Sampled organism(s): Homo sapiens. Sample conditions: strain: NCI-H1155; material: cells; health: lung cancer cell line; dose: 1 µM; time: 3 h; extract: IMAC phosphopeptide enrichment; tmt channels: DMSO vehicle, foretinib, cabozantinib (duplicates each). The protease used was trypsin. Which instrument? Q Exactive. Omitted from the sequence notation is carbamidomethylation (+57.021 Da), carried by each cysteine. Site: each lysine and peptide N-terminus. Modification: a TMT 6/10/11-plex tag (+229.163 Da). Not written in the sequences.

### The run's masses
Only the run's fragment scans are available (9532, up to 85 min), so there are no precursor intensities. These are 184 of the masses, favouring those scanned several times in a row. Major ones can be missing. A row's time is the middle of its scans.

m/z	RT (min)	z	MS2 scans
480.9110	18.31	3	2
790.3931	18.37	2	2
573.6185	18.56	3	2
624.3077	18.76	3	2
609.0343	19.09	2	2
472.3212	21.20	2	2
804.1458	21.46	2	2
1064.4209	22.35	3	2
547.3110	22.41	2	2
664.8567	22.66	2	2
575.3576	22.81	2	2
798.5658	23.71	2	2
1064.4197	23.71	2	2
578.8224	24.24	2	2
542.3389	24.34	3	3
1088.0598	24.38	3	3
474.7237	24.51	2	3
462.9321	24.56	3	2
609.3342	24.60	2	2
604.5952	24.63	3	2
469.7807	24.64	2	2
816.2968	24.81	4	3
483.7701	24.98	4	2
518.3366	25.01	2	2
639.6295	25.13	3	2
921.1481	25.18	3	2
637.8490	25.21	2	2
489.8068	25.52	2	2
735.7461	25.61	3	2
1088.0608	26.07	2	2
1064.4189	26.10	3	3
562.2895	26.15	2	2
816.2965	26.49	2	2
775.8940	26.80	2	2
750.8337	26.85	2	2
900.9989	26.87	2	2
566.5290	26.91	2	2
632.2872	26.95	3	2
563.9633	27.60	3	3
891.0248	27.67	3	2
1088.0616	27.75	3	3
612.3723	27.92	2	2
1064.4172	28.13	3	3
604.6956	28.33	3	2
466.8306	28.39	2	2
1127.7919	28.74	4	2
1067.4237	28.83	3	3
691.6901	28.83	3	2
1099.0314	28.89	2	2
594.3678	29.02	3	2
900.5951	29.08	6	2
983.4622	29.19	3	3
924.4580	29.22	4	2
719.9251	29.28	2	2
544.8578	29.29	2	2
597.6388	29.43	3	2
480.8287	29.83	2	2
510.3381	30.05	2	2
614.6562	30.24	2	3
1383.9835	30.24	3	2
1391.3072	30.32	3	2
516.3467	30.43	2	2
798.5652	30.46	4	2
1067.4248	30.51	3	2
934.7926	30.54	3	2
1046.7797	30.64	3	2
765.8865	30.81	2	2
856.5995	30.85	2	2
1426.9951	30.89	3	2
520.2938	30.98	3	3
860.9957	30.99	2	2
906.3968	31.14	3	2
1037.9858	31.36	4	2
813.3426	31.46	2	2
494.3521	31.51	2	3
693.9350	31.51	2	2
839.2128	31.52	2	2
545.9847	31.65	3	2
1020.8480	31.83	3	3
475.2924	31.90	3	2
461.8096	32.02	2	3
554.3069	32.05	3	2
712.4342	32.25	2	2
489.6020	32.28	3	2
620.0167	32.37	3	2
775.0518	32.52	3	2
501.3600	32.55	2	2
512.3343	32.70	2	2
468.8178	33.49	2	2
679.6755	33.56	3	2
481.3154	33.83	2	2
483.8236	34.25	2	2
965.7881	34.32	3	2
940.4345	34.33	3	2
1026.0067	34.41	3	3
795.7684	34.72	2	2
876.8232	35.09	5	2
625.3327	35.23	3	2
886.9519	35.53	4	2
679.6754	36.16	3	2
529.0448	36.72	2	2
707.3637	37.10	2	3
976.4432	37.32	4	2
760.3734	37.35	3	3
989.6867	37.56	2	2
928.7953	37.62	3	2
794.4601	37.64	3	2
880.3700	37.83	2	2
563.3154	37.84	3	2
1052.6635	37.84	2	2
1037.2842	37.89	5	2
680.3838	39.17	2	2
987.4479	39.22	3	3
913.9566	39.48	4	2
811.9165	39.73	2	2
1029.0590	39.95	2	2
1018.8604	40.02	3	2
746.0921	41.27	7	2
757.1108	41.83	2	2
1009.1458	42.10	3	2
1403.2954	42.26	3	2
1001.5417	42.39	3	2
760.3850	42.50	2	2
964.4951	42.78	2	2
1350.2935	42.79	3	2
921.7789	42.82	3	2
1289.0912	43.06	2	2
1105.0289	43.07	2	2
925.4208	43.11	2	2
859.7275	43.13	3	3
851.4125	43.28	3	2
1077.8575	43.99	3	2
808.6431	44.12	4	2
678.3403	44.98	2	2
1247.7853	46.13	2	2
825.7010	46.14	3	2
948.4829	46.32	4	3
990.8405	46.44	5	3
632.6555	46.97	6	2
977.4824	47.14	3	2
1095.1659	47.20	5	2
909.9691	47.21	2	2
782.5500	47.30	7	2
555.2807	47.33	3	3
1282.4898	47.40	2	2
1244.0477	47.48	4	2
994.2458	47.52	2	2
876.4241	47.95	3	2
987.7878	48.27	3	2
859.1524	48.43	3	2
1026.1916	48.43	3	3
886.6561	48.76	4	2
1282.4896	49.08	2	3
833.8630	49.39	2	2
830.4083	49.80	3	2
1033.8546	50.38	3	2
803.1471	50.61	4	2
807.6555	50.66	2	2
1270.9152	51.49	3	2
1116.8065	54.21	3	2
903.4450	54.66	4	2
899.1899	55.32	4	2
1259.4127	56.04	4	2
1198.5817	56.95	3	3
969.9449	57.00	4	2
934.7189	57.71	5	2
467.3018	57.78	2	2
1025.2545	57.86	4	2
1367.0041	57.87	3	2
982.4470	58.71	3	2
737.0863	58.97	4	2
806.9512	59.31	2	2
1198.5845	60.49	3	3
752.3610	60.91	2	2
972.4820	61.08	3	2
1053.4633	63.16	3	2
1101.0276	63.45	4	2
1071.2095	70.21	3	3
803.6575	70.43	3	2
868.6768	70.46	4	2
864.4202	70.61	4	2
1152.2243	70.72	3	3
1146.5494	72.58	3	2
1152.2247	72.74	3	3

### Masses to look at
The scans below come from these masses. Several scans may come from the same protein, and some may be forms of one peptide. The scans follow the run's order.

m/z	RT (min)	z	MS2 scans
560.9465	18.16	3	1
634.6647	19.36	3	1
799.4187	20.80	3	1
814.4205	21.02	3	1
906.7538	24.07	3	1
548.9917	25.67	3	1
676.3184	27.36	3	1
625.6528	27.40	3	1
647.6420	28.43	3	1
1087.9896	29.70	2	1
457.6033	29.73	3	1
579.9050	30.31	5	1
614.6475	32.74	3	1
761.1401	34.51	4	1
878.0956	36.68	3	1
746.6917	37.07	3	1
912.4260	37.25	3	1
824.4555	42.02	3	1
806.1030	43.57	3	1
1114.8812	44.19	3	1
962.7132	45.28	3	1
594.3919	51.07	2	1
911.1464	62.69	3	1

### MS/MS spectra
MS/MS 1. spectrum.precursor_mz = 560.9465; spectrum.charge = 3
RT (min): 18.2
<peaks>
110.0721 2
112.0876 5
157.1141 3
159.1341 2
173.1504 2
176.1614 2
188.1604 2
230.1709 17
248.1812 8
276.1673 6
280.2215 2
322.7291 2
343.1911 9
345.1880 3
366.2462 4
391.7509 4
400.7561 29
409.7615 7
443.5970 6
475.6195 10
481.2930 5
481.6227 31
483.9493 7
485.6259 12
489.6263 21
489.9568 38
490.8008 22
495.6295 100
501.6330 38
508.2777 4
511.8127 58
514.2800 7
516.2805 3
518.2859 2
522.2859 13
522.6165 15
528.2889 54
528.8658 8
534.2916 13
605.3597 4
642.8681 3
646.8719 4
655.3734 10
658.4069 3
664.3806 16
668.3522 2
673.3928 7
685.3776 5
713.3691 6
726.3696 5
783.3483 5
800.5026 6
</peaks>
Fragment annotation: parent-H3PO4+++ 528.2889, b_4-H3PO4++ 400.7561, tag ion 230.1709, y_6-H3PO4++ 343.1911, y_2+ 276.1673, b_4-H3PO4+ 800.5026, y_6-H3PO4+ 685.3776, immonium R-NH3 112.0876, y_6+ 783.3483, b_3++ 366.2462, y_3-H3PO4+ 345.1880, b_2++ 322.7291
Candidate: KGSS(ph)PSRS(ph)TR (confidence 80%); else KGSS(ph)PS(ph)RSTR (confidence 10%)
Source protein: Serine/arginine repetitive matrix protein 1 (SRRM1, Q8IYB3)

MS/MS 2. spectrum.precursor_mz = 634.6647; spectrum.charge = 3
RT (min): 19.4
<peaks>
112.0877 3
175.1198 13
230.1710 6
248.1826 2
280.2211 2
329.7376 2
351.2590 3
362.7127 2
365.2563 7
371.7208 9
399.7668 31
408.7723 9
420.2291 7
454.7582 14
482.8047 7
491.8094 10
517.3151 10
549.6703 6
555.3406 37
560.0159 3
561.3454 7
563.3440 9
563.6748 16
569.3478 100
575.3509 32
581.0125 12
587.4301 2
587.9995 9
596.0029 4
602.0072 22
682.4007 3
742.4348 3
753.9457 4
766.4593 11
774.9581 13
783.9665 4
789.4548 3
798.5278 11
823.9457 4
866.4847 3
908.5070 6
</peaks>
Fragment annotation: b_4-H3PO4++ 399.7668, parent-H3PO4+++ 602.0072, y_8-H3PO4++ 454.7582, y_1+ 175.1198, b_4-H3PO4+ 798.5278, y_6++ 371.7208, b_3++ 365.2563, tag ion 230.1710, y_8-H3PO4+ 908.5070, y_6+ 742.4348, immonium R-NH3 112.0877, b_2++ 329.7376, y_6-H2O++ 362.7127, b_1+ 587.4301
Candidate: KAAS(ph)PS(ph)PQSVRR (confidence 98%)
Source protein: Serine/arginine repetitive matrix protein 1 (SRRM1, Q8IYB3)

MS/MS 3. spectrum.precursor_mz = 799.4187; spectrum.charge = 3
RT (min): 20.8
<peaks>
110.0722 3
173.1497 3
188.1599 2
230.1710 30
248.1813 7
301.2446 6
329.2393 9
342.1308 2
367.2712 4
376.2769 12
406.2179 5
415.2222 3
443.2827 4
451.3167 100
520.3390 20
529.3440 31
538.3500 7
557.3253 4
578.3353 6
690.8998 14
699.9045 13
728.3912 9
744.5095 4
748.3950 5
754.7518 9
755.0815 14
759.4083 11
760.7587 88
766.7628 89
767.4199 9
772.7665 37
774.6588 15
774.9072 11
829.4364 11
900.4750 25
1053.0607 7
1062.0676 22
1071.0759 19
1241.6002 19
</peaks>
Fragment annotation: y_4++ 451.3167, parent-H3PO4+++ 766.7628, y_6-H3PO4++ 529.3440, tag ion 230.1710, b_7+ 900.4750, b_10+ 1241.6002, y_9-H3PO4++ 699.9045, y_1+ 376.2769, b_6+ 829.4364, b_5+ 728.3912, b_1+ 329.2393, a_1+ 301.2446, y_6++ 578.3353, y_2++ 367.2712, b_2+ 443.2827, b_3+ 557.3253, int PED 342.1308
Candidate: VNNGNTAPEDSS(ph)PAKK (confidence 90%); else VNNGNTAPEDS(ph)SPAKK (confidence 5%)
Source protein: Poly [ADP-ribose] polymerase 2 (PARP2, Q9UGN5)

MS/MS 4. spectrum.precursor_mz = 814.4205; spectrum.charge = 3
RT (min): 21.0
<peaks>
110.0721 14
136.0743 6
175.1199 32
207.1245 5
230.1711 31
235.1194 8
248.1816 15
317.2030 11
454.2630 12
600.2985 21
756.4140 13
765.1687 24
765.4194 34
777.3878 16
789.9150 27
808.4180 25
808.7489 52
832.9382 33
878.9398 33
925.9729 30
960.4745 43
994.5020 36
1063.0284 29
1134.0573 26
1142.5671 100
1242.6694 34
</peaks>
Fragment annotation: parent-NH3+++ 808.7489, b_14++ 960.4745, y_16++ 994.5020, y_10+ 1242.6694, y_13++ 832.9382, b_13++ 878.9398, y_1+ 175.1199, tag ion 230.1711, y_15++ 925.9729, y_17++ 1063.0284, parent-H2O+++ 808.4180, b_8++ 600.2985, b_5+ 777.3878, immonium H 110.0721, y_6+ 756.4140, b_2+ 454.2630, b_1+ 317.2030, int PH 235.1194, immonium Y 136.0743, int PH-CO 207.1245
Candidate: SHHGEHERPEFIAYPHLR (confidence 99%)
Source protein: Cytochrome c oxidase subunit 6A1, mitochondrial (COX6A1, P12074)

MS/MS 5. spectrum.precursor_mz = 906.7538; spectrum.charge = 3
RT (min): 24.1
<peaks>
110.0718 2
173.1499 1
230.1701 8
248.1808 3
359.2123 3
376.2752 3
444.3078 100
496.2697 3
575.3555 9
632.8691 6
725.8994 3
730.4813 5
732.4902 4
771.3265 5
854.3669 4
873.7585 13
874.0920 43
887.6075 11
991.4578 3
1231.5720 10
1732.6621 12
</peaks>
Fragment annotation: y_4++ 444.3078, parent-H3PO4+++ isotope 874.0920, parent-H3PO4+++ 873.7585, b_13-H3PO4+ 1732.6621, y_4+ 887.6075, y_6++ 575.3555, tag ion 230.1701, y_7++ 632.8691, b_4+ 771.3265, b_5-H3PO4+ 854.3669, y_1+ 376.2752, b_1+ 359.2123, b_2+ 496.2697, y_9++ 725.8994, immonium H 110.0718
Candidate: EHCDT(ph)EGEADDFDPGKK selected as M+1 (confidence 99%)
Source protein: Bromodomain-containing protein 9 (BRD9, Q9H8M2)

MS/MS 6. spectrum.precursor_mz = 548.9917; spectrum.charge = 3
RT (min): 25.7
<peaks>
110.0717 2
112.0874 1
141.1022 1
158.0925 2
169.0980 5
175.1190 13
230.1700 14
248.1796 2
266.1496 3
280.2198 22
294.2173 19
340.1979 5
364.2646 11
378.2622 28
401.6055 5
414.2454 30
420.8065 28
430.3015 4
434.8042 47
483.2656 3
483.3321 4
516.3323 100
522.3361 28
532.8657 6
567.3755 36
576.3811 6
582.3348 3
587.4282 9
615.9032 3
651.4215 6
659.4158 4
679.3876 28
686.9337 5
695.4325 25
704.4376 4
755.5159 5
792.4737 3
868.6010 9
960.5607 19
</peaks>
Fragment annotation: parent-H3PO4+++ 516.3323, b_4++ 434.8042, b_7-H3PO4++ 567.3755, y_4+ 414.2454, y_7-H3PO4+ 679.3876, b_3++ 378.2622, b_1++ 294.2173, y_10-H3PO4+ 960.5607, tag ion 230.1700, y_1+ 175.1190, b_4+ 868.6010, b_1+ 587.4282, b_9-H3PO4++ 651.4215, b_6++ 532.8657, int PA 169.0980, y_7-H3PO4++ 340.1979, b_10-H3PO4++ 686.9337, b_3+ 755.5159, b_5++ 483.3321, b_8-H3PO4++ 615.9032, y_5-H3PO4+ 483.2656, y_6-H3PO4+ 582.3348, y_8-H3PO4+ 792.4737, y_1-NH3+ 158.0925, int PA-CO 141.1022, immonium R-NH3 112.0874
Candidate: KPALPVS(ph)PAAR (confidence 99%)
Source protein: Kanadaptin (SLC4A1AP, Q9BWU0)

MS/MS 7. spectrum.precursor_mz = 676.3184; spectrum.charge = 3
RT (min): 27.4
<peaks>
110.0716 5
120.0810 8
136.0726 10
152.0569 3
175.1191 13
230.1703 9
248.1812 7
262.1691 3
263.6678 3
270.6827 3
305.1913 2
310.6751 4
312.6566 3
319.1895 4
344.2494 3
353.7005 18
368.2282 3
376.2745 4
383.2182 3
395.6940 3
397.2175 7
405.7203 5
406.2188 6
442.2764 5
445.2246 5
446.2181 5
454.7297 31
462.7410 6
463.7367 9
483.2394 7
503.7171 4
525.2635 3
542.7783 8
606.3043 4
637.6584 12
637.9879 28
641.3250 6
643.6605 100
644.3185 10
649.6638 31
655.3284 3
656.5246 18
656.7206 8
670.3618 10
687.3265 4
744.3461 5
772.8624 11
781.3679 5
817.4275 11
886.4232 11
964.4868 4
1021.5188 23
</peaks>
Fragment annotation: parent-H3PO4+++ 643.6605, b_6-H3PO4++ 454.7297, y_9+ 1021.5188, b_4-H3PO4++ 353.7005, y_1+ 175.1191, y_7+ 817.4275, b_12-H3PO4++ 772.8624, y_6+ 670.3618, tag ion 230.1703, immonium F 120.0810, b_5-H3PO4++ 397.2175, b_7-H3PO4++ 483.2394, b_11-H3PO4++ 744.3461, immonium H 110.0716, y_4+ 442.2764, b_6++ 503.7171, b_3-NH3++ 310.6751, b_3++ 319.1895, b_10-H3PO4++ 687.3265, y_3-NH3+ 368.2282, b_2++ 262.1691
Candidate: RHNS(ph)SDGFFNNGPLR (confidence 90%); else RHNSS(ph)DGFFNNGPLR (confidence 5%)
Source protein: Vasculin-like protein 1 (GPBP1L1, Q9HC44)

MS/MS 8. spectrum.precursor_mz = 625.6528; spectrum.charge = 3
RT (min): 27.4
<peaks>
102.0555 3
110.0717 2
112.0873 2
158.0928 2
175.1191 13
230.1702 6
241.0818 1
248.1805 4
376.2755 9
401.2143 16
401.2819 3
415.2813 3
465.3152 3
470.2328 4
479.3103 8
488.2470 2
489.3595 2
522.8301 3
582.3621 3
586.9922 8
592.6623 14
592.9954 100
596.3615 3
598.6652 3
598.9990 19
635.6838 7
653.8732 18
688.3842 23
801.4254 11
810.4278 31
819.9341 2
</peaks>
Fragment annotation: parent-H3PO4+++ isotope 592.9954, b_8-H3PO4++ 688.3842, b_7++ 653.8732, y_3+ 401.2143, parent-H3PO4+++ 592.6623, y_1+ 175.1191, b_10-H3PO4++ 801.4254, b_4++ 479.3103, tag ion 230.1702, y_4-H3PO4+ 470.2328, b_5++ 522.8301, b_3++ 415.2813, immonium E 102.0555, b_6++ 596.3615, immonium R-NH3 112.0873, y_1-NH3+ 158.0928
Candidate: EKLQSFDS(ph)PER selected as M+1 (confidence 99%)
Source protein: RNA-binding protein 6 (RBM6, P78332)

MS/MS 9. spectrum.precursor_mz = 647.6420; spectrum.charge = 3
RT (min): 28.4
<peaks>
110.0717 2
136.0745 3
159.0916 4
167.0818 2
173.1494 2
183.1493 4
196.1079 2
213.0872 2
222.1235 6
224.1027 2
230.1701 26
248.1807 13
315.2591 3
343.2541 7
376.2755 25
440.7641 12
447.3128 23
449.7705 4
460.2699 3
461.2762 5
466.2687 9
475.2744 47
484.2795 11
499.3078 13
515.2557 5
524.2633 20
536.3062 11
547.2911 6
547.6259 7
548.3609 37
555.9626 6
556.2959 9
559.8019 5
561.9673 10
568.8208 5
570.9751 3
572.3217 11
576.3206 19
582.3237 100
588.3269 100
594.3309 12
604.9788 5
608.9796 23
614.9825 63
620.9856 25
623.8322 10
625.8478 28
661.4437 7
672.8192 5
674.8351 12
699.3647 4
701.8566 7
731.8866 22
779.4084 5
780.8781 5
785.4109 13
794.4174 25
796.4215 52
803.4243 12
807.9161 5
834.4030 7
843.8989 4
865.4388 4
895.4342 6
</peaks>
Fragment annotation: parent-H3PO4+++ 614.9825, y_4+ 796.4215, tag ion 230.1701, y_1+ 376.2755, b_8-H3PO4++ 524.2633, b_3-H3PO4+ 499.3078, b_7-H3PO4++ 440.7641, y_2+ 536.3062, y_9-H3PO4++ 623.8322, b_1+ 343.2541, y_9++ 672.8192, y_7-H3PO4++ 559.8019, y_5-H3PO4+ 865.4388, y_3+ 699.3647, a_1+ 315.2591, immonium Y 136.0745
Candidate: LSS(ph)AGPRS(ph)PYCK (confidence 70%); else LS(ph)SAGPRS(ph)PYCK (confidence 30%)
Source protein: ATPase family AAA domain-containing protein 2 (ATAD2, Q6PL18)

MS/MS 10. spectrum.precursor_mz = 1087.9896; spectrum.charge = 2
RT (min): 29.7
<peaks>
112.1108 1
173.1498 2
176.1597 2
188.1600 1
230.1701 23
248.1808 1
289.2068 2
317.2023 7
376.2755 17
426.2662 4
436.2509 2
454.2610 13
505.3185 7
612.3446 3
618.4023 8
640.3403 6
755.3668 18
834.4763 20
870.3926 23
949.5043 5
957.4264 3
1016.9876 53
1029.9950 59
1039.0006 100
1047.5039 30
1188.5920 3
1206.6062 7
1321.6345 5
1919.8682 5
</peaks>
Fragment annotation: b_5+ 870.3926, tag ion 230.1701, y_5+ 834.4763, b_4+ 755.3668, y_1+ 376.2755, b_2+ 454.2610, y_3+ 618.4023, b_1+ 317.2023, y_2+ 505.3185, y_9-H3PO4+ 1206.6062, b_3+ 640.3403, y_6+ 949.5043, y_10-H3PO4+ 1321.6345, a_2+ 426.2662, a_3+ 612.3446, b_6+ 957.4264, b_2-H2O+ 436.2509, a_1+ 289.2068
Candidate: SHWDDSTS(ph)DSELEK selected as M+1 (confidence 70%); else SHWDDST(ph)SDSELEK selected as M+1 (confidence 25%)
Source protein: Microtubule-associated protein 1A (MAP1A, P78559)

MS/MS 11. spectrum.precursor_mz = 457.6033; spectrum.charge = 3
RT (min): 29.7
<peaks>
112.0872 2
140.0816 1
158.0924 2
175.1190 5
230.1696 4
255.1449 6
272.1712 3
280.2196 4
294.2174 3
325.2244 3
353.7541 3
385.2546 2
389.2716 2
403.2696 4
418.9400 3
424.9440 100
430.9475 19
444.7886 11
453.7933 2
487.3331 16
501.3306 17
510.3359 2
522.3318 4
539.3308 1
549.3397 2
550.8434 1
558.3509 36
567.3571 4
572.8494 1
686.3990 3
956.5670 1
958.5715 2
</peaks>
Fragment annotation: parent-H3PO4+++ 424.9440, b_5-H3PO4++ 501.3306, b_4-H3PO4++ 444.7886, y_2-NH3+ 255.1449, y_1+ 175.1190, tag ion 230.1696, b_3++ 403.2696, y_2+ 272.1712, y_6-H3PO4+ 686.3990, b_1++ 294.2174, y_3+ 385.2546, immonium R-NH3 112.0872, y_1-NH3+ 158.0924, y_5-H3PO4+ 539.3308
Candidate: KFAT(ph)LPR (confidence 99%)
Source protein: Exocyst complex component 1 (EXOC1, Q9NV70) (or a close relative)

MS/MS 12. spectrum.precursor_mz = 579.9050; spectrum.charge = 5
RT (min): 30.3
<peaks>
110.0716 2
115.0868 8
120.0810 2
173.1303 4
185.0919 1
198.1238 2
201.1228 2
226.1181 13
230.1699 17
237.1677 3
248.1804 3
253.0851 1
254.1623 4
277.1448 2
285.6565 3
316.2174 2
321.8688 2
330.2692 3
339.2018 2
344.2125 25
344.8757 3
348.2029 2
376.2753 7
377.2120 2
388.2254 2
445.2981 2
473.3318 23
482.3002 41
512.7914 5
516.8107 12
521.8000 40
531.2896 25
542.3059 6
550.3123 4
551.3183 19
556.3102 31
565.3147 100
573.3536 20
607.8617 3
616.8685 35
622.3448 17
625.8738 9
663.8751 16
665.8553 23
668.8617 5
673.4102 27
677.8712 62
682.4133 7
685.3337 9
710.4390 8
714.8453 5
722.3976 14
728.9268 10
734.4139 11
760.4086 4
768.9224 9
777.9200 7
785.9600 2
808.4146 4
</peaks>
Fragment annotation: b_6++ 565.3147, b_8++ 677.8712, y_7-H3PO4++ 482.3002, b_5++ 521.8000, b_6-H2O++ 556.3102, b_1+ 344.2125, y_7++ 531.2896, y_10-H3PO4++ 665.8553, y_2+ 473.3318, tag ion 230.1699, y_9-H3PO4++ 622.3448, y_11-H3PO4++ 722.3976, int PQ 226.1181, b_9++ 734.4139, b_4+ 685.3337, b_10-H2O++ 768.9224, y_5-H3PO4+ 710.4390, y_1+ 376.2753, b_8-H2O++ 668.8617, b_5-H2O++ 512.7914, y_10++ 714.8453, y_5+ 808.4146, int LS-CO 173.1303, int PR 254.1623, y_2++ 237.1677, int KS 445.2981, int PQ-CO 198.1238, int LS 201.1228, a_1+ 316.2174, int PQL 339.2018, int SP 185.0919
Candidate: NPEDKSPQLSLS(ph)PRPAS(ph)PK (confidence 95%)
Source protein: Protein Wiz (WIZ, O95785)

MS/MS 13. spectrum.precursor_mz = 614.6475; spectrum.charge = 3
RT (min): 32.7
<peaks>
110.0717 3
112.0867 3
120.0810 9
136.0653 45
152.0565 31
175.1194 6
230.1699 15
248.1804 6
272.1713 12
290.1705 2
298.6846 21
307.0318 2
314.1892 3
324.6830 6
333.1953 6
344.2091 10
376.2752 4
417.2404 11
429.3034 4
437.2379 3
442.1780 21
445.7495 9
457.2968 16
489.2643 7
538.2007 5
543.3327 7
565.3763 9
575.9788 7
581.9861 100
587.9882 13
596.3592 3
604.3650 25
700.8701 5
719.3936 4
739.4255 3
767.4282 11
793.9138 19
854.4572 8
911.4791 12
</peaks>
Fragment annotation: parent-H3PO4+++ 581.9861, b_3+ 604.3650, y_5++ 298.6846, b_2+ 457.2968, tag ion 230.1699, y_2+ 272.1713, b_6+ 911.4791, y_8-H3PO4++ 417.2404, b_4+ 767.4282, b_1+ 344.2091, y_9-H3PO4++ 445.7495, immonium F 120.0810, b_5+ 854.4572, y_10-H3PO4++ 489.2643, y_1+ 175.1194, y_6-H3PO4++ 333.1953, y_13-H3PO4++ 700.8701, a_2+ 429.3034, y_5+ 596.3592, immonium R-NH3 112.0867, y_5-NH3++ 290.1705
Candidate: NIFYSGPAS(ph)PARPR (confidence 99%)
Source protein: ATPase family AAA domain-containing protein 2 (ATAD2, Q6PL18)

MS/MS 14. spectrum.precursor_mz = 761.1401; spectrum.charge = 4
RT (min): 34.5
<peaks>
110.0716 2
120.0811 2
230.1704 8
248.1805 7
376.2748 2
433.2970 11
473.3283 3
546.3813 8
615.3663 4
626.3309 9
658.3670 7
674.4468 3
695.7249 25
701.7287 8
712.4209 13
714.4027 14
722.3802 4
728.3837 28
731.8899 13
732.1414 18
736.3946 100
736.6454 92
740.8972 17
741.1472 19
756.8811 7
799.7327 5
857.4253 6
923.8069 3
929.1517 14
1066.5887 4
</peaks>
Fragment annotation: parent-H3PO4++++ 736.3946, parent-H3PO4++++ isotope 736.6454, y_2+ 433.2970, tag ion 230.1704, y_3+ 546.3813, y_13++ 857.4253, b_8-H3PO4++ 615.3663, y_7+ 1066.5887, a_3+ 473.3283, y_1+ 376.2748, immonium F 120.0811
Candidate: ALSSSKQS(ph)SSSRDDNMFQIGK selected as M+1 (confidence 30%); else ALS(ph)SSKQSSSSRDDNMFQIGK selected as M+1 (confidence 20%); else ALSS(ph)SKQSSSSRDDNMFQIGK selected as M+1 (confidence 20%); else ALSSS(ph)KQSSSSRDDNMFQIGK selected as M+1 (confidence 20%)
Source protein: Activated RNA polymerase II transcriptional coactivator p15 (SUB1, P53999)

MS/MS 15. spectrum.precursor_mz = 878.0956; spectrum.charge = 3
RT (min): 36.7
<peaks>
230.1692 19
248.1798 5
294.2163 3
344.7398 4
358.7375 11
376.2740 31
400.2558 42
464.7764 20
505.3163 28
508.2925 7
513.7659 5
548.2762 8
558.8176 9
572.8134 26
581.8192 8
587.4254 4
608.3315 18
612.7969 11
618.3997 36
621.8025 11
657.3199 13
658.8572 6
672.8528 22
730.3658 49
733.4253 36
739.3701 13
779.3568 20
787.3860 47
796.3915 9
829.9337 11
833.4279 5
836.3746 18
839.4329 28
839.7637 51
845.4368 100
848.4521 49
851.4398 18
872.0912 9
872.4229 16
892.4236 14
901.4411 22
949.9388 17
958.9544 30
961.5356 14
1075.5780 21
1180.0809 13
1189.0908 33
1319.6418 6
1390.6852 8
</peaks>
Fragment annotation: parent-H3PO4+++ 845.4368, y_5+ 848.4521, b_9-H3PO4++ 730.3658, b_10-H3PO4++ 787.3860, b_3-H3PO4++ 400.2558, y_4+ 733.4253, y_3+ 618.3997, y_1+ 376.2740, b_13-H3PO4++ 958.9544, y_2+ 505.3163, b_6-H3PO4++ 572.8134, b_8-H3PO4++ 672.8528, b_12-H3PO4++ 901.4411, y_7+ 1075.5780, b_9++ 779.3568, b_4-H3PO4++ 464.7764, tag ion 230.1692, b_7-H3PO4++ 608.3315, b_10++ 836.3746, parent-NH3+++ 872.4229, y_6+ 961.5356, b_7++ 657.3199, b_6++ 621.8025, b_2++ 358.7375, b_6-H2O++ 612.7969, parent-H2O+++ 872.0912, y_10+ 1390.6852, b_5-H2O++ 548.2762, b_5-H3PO4++ 508.2925, y_9+ 1319.6418, b_4++ 513.7659, b_1+ 587.4254, b_1++ 294.2163
Candidate: KET(ph)ESEAEDNLDDLEK (confidence 90%)
Source protein: Serine/arginine repetitive matrix protein 1 (SRRM1, Q8IYB3)

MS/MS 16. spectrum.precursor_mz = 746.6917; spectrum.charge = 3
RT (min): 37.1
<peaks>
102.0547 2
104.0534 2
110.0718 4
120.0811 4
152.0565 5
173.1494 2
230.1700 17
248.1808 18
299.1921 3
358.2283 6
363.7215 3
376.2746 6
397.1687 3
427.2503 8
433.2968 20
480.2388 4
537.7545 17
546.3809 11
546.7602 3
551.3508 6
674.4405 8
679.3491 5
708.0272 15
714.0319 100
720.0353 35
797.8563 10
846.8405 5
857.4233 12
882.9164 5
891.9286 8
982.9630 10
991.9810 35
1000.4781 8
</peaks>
Fragment annotation: parent-H3PO4+++ 714.0319, y_2+ 433.2968, tag ion 230.1700, b_8-H3PO4++ 537.7545, y_13++ 857.4233, y_3+ 546.3809, b_12-H3PO4++ 797.8563, y_14-H3PO4++ 891.9286, y_4+ 674.4405, b_2-H3PO4+ 427.2503, y_1+ 376.2746, b_1+ 358.2283, b_12++ 846.8405, b_14-H3PO4++ 882.9164, b_7-H3PO4++ 480.2388, immonium F 120.0811, immonium M 104.0534
Candidate: QS(ph)SSSRDDNMFQIGK (confidence 80%); else QSSS(ph)SRDDNMFQIGK (confidence 5%); else QSS(ph)SSRDDNMFQIGK (confidence 5%); else QSSSS(ph)RDDNMFQIGK (confidence 5%)
Source protein: Activated RNA polymerase II transcriptional coactivator p15 (SUB1, P53999)

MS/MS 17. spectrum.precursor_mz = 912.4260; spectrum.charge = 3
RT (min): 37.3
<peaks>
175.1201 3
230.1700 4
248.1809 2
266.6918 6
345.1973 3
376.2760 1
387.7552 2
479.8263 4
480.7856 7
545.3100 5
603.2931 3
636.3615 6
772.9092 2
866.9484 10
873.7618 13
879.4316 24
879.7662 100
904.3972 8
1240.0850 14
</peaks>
Fragment annotation: parent-H3PO4+++ isotope 879.7662, parent-H3PO4+++ 879.4316, y_14-H3PO4++ 866.9484, b_6+ 904.3972, y_6++ 480.7856, y_9-H3PO4++ 636.3615, y_2++ 266.6918, y_7++ 545.3100, tag ion 230.1700, b_4+ 603.2931, y_1+ 175.1201, b_1+ 345.1973, y_12-H3PO4++ 772.9092, y_4++ 387.7552
Candidate: DSGNWDTSGSELS(ph)EGELEKR selected as M+1 (confidence 85%); else DSGNWDTSGS(ph)ELSEGELEKR selected as M+1 (confidence 10%)
Source protein: Pre-mRNA-processing factor 40 homolog A (PRPF40A, O75400)

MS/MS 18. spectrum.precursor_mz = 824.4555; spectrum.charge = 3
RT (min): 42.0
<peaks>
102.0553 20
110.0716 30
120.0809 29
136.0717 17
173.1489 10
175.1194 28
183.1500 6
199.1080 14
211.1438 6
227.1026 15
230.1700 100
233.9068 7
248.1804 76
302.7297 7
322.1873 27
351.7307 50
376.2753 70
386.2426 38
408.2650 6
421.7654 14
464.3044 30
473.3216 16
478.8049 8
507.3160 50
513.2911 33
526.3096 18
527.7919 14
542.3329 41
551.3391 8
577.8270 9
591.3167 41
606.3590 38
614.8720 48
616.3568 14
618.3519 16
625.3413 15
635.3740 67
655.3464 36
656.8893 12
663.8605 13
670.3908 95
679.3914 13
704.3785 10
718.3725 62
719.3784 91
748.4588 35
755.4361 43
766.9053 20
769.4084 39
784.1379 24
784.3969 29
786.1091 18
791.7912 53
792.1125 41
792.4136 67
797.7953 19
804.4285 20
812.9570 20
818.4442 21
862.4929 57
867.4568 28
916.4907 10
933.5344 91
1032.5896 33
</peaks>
Fragment annotation: tag ion 230.1700, b_8-H3PO4++ 670.3908, b_8++ 719.3784, y_6+ 933.5344, y_1+ 376.2753, y_3+ 635.3740, y_5+ 862.4929, b_2++ 351.7307, y_2+ 507.3160, b_10-H3PO4++ 755.4361, b_6-H3PO4++ 542.3329, b_6++ 591.3167, b_3-H3PO4++ 386.2426, b_7-H3PO4++ 606.3590, b_7++ 655.3464, y_4+ 748.4588, b_10++ 804.4285, y_3-NH3+ 618.3519, b_4-H3PO4++ 421.7654
Candidate: KDS(ph)AIQQQVANLQMK selected as M+2 (confidence 99%)
Source protein: Cytoplasmic dynein 1 heavy chain 1 (DYNC1H1, Q14204)

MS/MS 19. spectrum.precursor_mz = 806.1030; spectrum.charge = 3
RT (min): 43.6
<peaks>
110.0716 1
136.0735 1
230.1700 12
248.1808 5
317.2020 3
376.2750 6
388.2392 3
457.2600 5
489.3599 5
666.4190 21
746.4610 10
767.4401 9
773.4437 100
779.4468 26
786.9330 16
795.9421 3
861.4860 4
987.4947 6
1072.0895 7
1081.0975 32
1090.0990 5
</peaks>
Fragment annotation: parent-H3PO4+++ 773.4437, y_7++ 666.4190, b_11-H3PO4++ 786.9330, tag ion 230.1700, y_4+ 746.4610, b_8-H3PO4+ 987.4947, y_1+ 376.2750, b_3-H3PO4+ 457.2600, y_2+ 489.3599, y_5+ 861.4860, b_1+ 317.2020, b_2+ 388.2392
Candidate: SAS(ph)QSSLDKLDQELK (confidence 80%); else SASQS(ph)SLDKLDQELK (confidence 10%); else SASQSS(ph)LDKLDQELK (confidence 5%)
Source protein: C-Jun-amino-terminal kinase-interacting protein 4 (SPAG9, O60271)

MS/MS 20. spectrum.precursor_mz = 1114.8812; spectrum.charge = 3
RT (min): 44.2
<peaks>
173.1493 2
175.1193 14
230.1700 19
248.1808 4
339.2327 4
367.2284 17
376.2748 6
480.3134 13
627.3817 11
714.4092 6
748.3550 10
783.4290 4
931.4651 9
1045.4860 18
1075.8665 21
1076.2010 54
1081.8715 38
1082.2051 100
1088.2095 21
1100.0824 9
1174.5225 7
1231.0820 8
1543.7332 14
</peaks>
Fragment annotation: parent-H3PO4+++ isotope 1082.2051, parent-H3PO4+++ 1081.8715, tag ion 230.1700, y_11+ 1045.4860, b_1+ 367.2284, y_1+ 175.1193, b_2+ 480.3134, b_3+ 627.3817, y_8+ 748.3550, y_16++ 931.4651, b_16-H3PO4++ 1100.0824, y_12+ 1174.5225, b_4+ 714.4092, a_1+ 339.2327, b_5-H3PO4+ 783.4290
Candidate: HLFSS(ph)TENLAAGSWKEPAEGGGLSSDR selected as M+1 (confidence 55%); else HLFSST(ph)ENLAAGSWKEPAEGGGLSSDR selected as M+1 (confidence 20%); else HLFS(ph)STENLAAGSWKEPAEGGGLSSDR selected as M+1 (confidence 10%); else HLFSSTENLAAGS(ph)WKEPAEGGGLSSDR selected as M+1 (confidence 5%)
Source protein: Rab11 family-interacting protein 1 (RAB11FIP1, Q6WKZ4)

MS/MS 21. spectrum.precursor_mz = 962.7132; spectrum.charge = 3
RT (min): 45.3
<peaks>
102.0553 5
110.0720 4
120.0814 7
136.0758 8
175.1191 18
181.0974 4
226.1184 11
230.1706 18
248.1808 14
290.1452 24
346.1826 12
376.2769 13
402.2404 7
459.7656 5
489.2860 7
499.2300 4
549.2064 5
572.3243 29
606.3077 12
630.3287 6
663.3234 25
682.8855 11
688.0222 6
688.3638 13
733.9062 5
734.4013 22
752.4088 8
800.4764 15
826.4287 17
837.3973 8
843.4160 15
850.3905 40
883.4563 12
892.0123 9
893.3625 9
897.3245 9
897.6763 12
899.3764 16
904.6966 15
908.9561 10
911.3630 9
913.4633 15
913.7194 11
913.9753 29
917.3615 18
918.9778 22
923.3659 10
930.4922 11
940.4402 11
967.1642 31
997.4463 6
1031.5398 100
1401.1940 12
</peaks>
Fragment annotation: b_5+ 663.3234, tag ion 230.1706, y_1+ 175.1191, b_4+ 606.3077, y_4+ 346.1826, b_7+ 940.4402, immonium Y 136.0758, immonium F 120.0814, b_8+ 997.4463
Candidate: GFGDGYNGY(ph)GGGPGGGN(deam)FGGS(ph)PGYGGGR selected as M+1 (confidence 50%); else GFGDGYNGY(ph)GGGPGGGNFGGS(ph)PGYGGGR selected as M+2 (confidence 5%)
Source protein: Heterogeneous nuclear ribonucleoproteins A2/B1 (HNRNPA2B1, P22626), if the peptide is right

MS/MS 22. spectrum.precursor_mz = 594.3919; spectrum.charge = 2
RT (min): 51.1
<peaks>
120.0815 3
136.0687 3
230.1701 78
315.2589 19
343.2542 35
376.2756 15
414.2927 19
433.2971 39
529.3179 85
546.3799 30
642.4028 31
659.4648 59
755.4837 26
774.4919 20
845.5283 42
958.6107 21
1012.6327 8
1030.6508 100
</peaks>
Fragment annotation: b_3+ 529.3179, tag ion 230.1701, y_4+ 659.4648, y_6+ 845.5283, y_2+ 433.2971, b_1+ 343.2542, b_4+ 642.4028, y_3+ 546.3799, b_5+ 755.4837, y_5+ 774.4919, b_2+ 414.2927, a_1+ 315.2589, y_1+ 376.2756
Candidate: LADLLGK (confidence 99%)
Source protein: Cytoplasmic dynein 1 heavy chain 1 (DYNC1H1, Q14204)

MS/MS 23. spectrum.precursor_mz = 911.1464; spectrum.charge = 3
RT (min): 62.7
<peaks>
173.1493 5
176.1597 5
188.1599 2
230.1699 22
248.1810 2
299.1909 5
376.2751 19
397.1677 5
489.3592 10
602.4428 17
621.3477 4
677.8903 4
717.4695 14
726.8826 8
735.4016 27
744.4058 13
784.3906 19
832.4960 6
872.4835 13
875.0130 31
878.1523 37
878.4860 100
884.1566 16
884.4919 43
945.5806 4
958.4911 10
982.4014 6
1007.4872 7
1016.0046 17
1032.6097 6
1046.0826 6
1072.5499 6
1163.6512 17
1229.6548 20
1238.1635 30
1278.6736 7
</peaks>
Fragment annotation: parent-H3PO4+++ isotope 878.4860, parent-H3PO4+++ 878.1523, y_11++ 875.0130, b_9-H3PO4++ 735.4016, tag ion 230.1699, y_1+ 376.2751, b_9++ 784.3906, y_8+ 1163.6512, b_14-H3PO4++ 1016.0046, y_3+ 602.4428, y_4+ 717.4695, y_2+ 489.3592, b_13-H3PO4++ 958.4911, b_8++ 726.8826, y_9+ 1278.6736, b_13++ 1007.4872, y_7+ 1032.6097, b_15-H3PO4++ 1072.5499, y_5+ 832.4960, b_6+ 982.4014, y_14++ 1046.0826, b_1+ 397.1677, b_8-H3PO4++ 677.8903, y_6+ 945.5806, b_7-H3PO4++ 621.3477
Candidate: S(ph)NENLDKIDMSLDDIIK selected as M+1 (confidence 99%)
Source protein: UAP56-interacting factor (FYTTD1, Q96QD9)

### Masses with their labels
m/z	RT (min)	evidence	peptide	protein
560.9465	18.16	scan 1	KGSS(ph)PSRS(ph)TR (site uncertain)	SRRM1
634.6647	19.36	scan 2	KAAS(ph)PS(ph)PQSVRR	SRRM1
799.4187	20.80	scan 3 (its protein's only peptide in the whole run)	VNNGNTAPEDSS(ph)PAKK (site uncertain)	PARP2 (rests on one peptide)
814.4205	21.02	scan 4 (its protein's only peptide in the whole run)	SHHGEHERPEFIAYPHLR	COX6A1 (rests on one peptide)
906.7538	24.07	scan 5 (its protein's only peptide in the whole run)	EHCDT(ph)EGEADDFDPGKK selected as M+1	BRD9 (rests on one peptide)
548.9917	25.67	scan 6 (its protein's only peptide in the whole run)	KPALPVS(ph)PAAR	SLC4A1AP (rests on one peptide)
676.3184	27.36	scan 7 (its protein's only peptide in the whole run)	RHNS(ph)SDGFFNNGPLR (site uncertain)	GPBP1L1 (rests on one peptide)
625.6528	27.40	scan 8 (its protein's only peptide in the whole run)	EKLQSFDS(ph)PER selected as M+1	RBM6 (rests on one peptide)
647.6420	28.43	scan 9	LSS(ph)AGPRS(ph)PYCK (site uncertain)	ATAD2
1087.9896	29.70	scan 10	SHWDDSTS(ph)DSELEK selected as M+1 (site uncertain)	MAP1A
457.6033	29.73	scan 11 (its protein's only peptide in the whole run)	KFAT(ph)LPR	EXOC1 (or a close relative) (rests on one peptide)
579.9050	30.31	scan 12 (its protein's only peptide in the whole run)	NPEDKSPQLSLS(ph)PRPAS(ph)PK	WIZ (rests on one peptide)
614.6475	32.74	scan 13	NIFYSGPAS(ph)PARPR	ATAD2
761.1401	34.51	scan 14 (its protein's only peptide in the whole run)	ALSSSKQS(ph)SSSRDDNMFQIGK selected as M+1 (site uncertain)	SUB1 (rests on one peptide)
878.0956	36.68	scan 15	KET(ph)ESEAEDNLDDLEK	SRRM1
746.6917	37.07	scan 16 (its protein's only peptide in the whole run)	QS(ph)SSSRDDNMFQIGK (site uncertain)	SUB1 (rests on one peptide)
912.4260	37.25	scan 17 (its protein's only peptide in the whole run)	DSGNWDTSGSELS(ph)EGELEKR selected as M+1 (site uncertain)	PRPF40A (rests on one peptide)
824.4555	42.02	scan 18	KDS(ph)AIQQQVANLQMK selected as M+2	DYNC1H1
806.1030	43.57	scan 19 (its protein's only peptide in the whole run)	SAS(ph)QSSLDKLDQELK (site uncertain)	SPAG9 (rests on one peptide)
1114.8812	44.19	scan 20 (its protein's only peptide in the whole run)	HLFSS(ph)TENLAAGSWKEPAEGGGLSSDR selected as M+1 (site uncertain)	RAB11FIP1 (rests on one peptide)
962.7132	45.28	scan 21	GFGDGYNGY(ph)GGGPGGGN(deam)FGGS(ph)PGYGGGR selected as M+1 (only a guess)	HNRNPA2B1, if the peptide is right
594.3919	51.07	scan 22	LADLLGK	DYNC1H1
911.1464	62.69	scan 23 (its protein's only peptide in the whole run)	S(ph)NENLDKIDMSLDDIIK selected as M+1	FYTTD1 (rests on one peptide)

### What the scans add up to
- Scans 1, 2 and 15: 3 peptides of Serine/arginine repetitive matrix protein 1 (SRRM1, Q8IYB3). These scans cover residues 662-671, 735-746 and 870-885 of its 904 residues.
- Scans 9 and 13: 2 peptides of ATPase family AAA domain-containing protein 2 (ATAD2, Q6PL18). These scans cover residues 319-332 and 335-346 of its 1390 residues.
- Scans 14 and 16: 2 peptides of Activated RNA polymerase II transcriptional coactivator p15 (SUB1, P53999). These scans cover residues 48-68 of its 127 residues.
- Scans 18 and 22: 2 peptides of Cytoplasmic dynein 1 heavy chain 1 (DYNC1H1, Q14204). These scans cover residues 1228-1242 and 1604-1610 of its 4646 residues.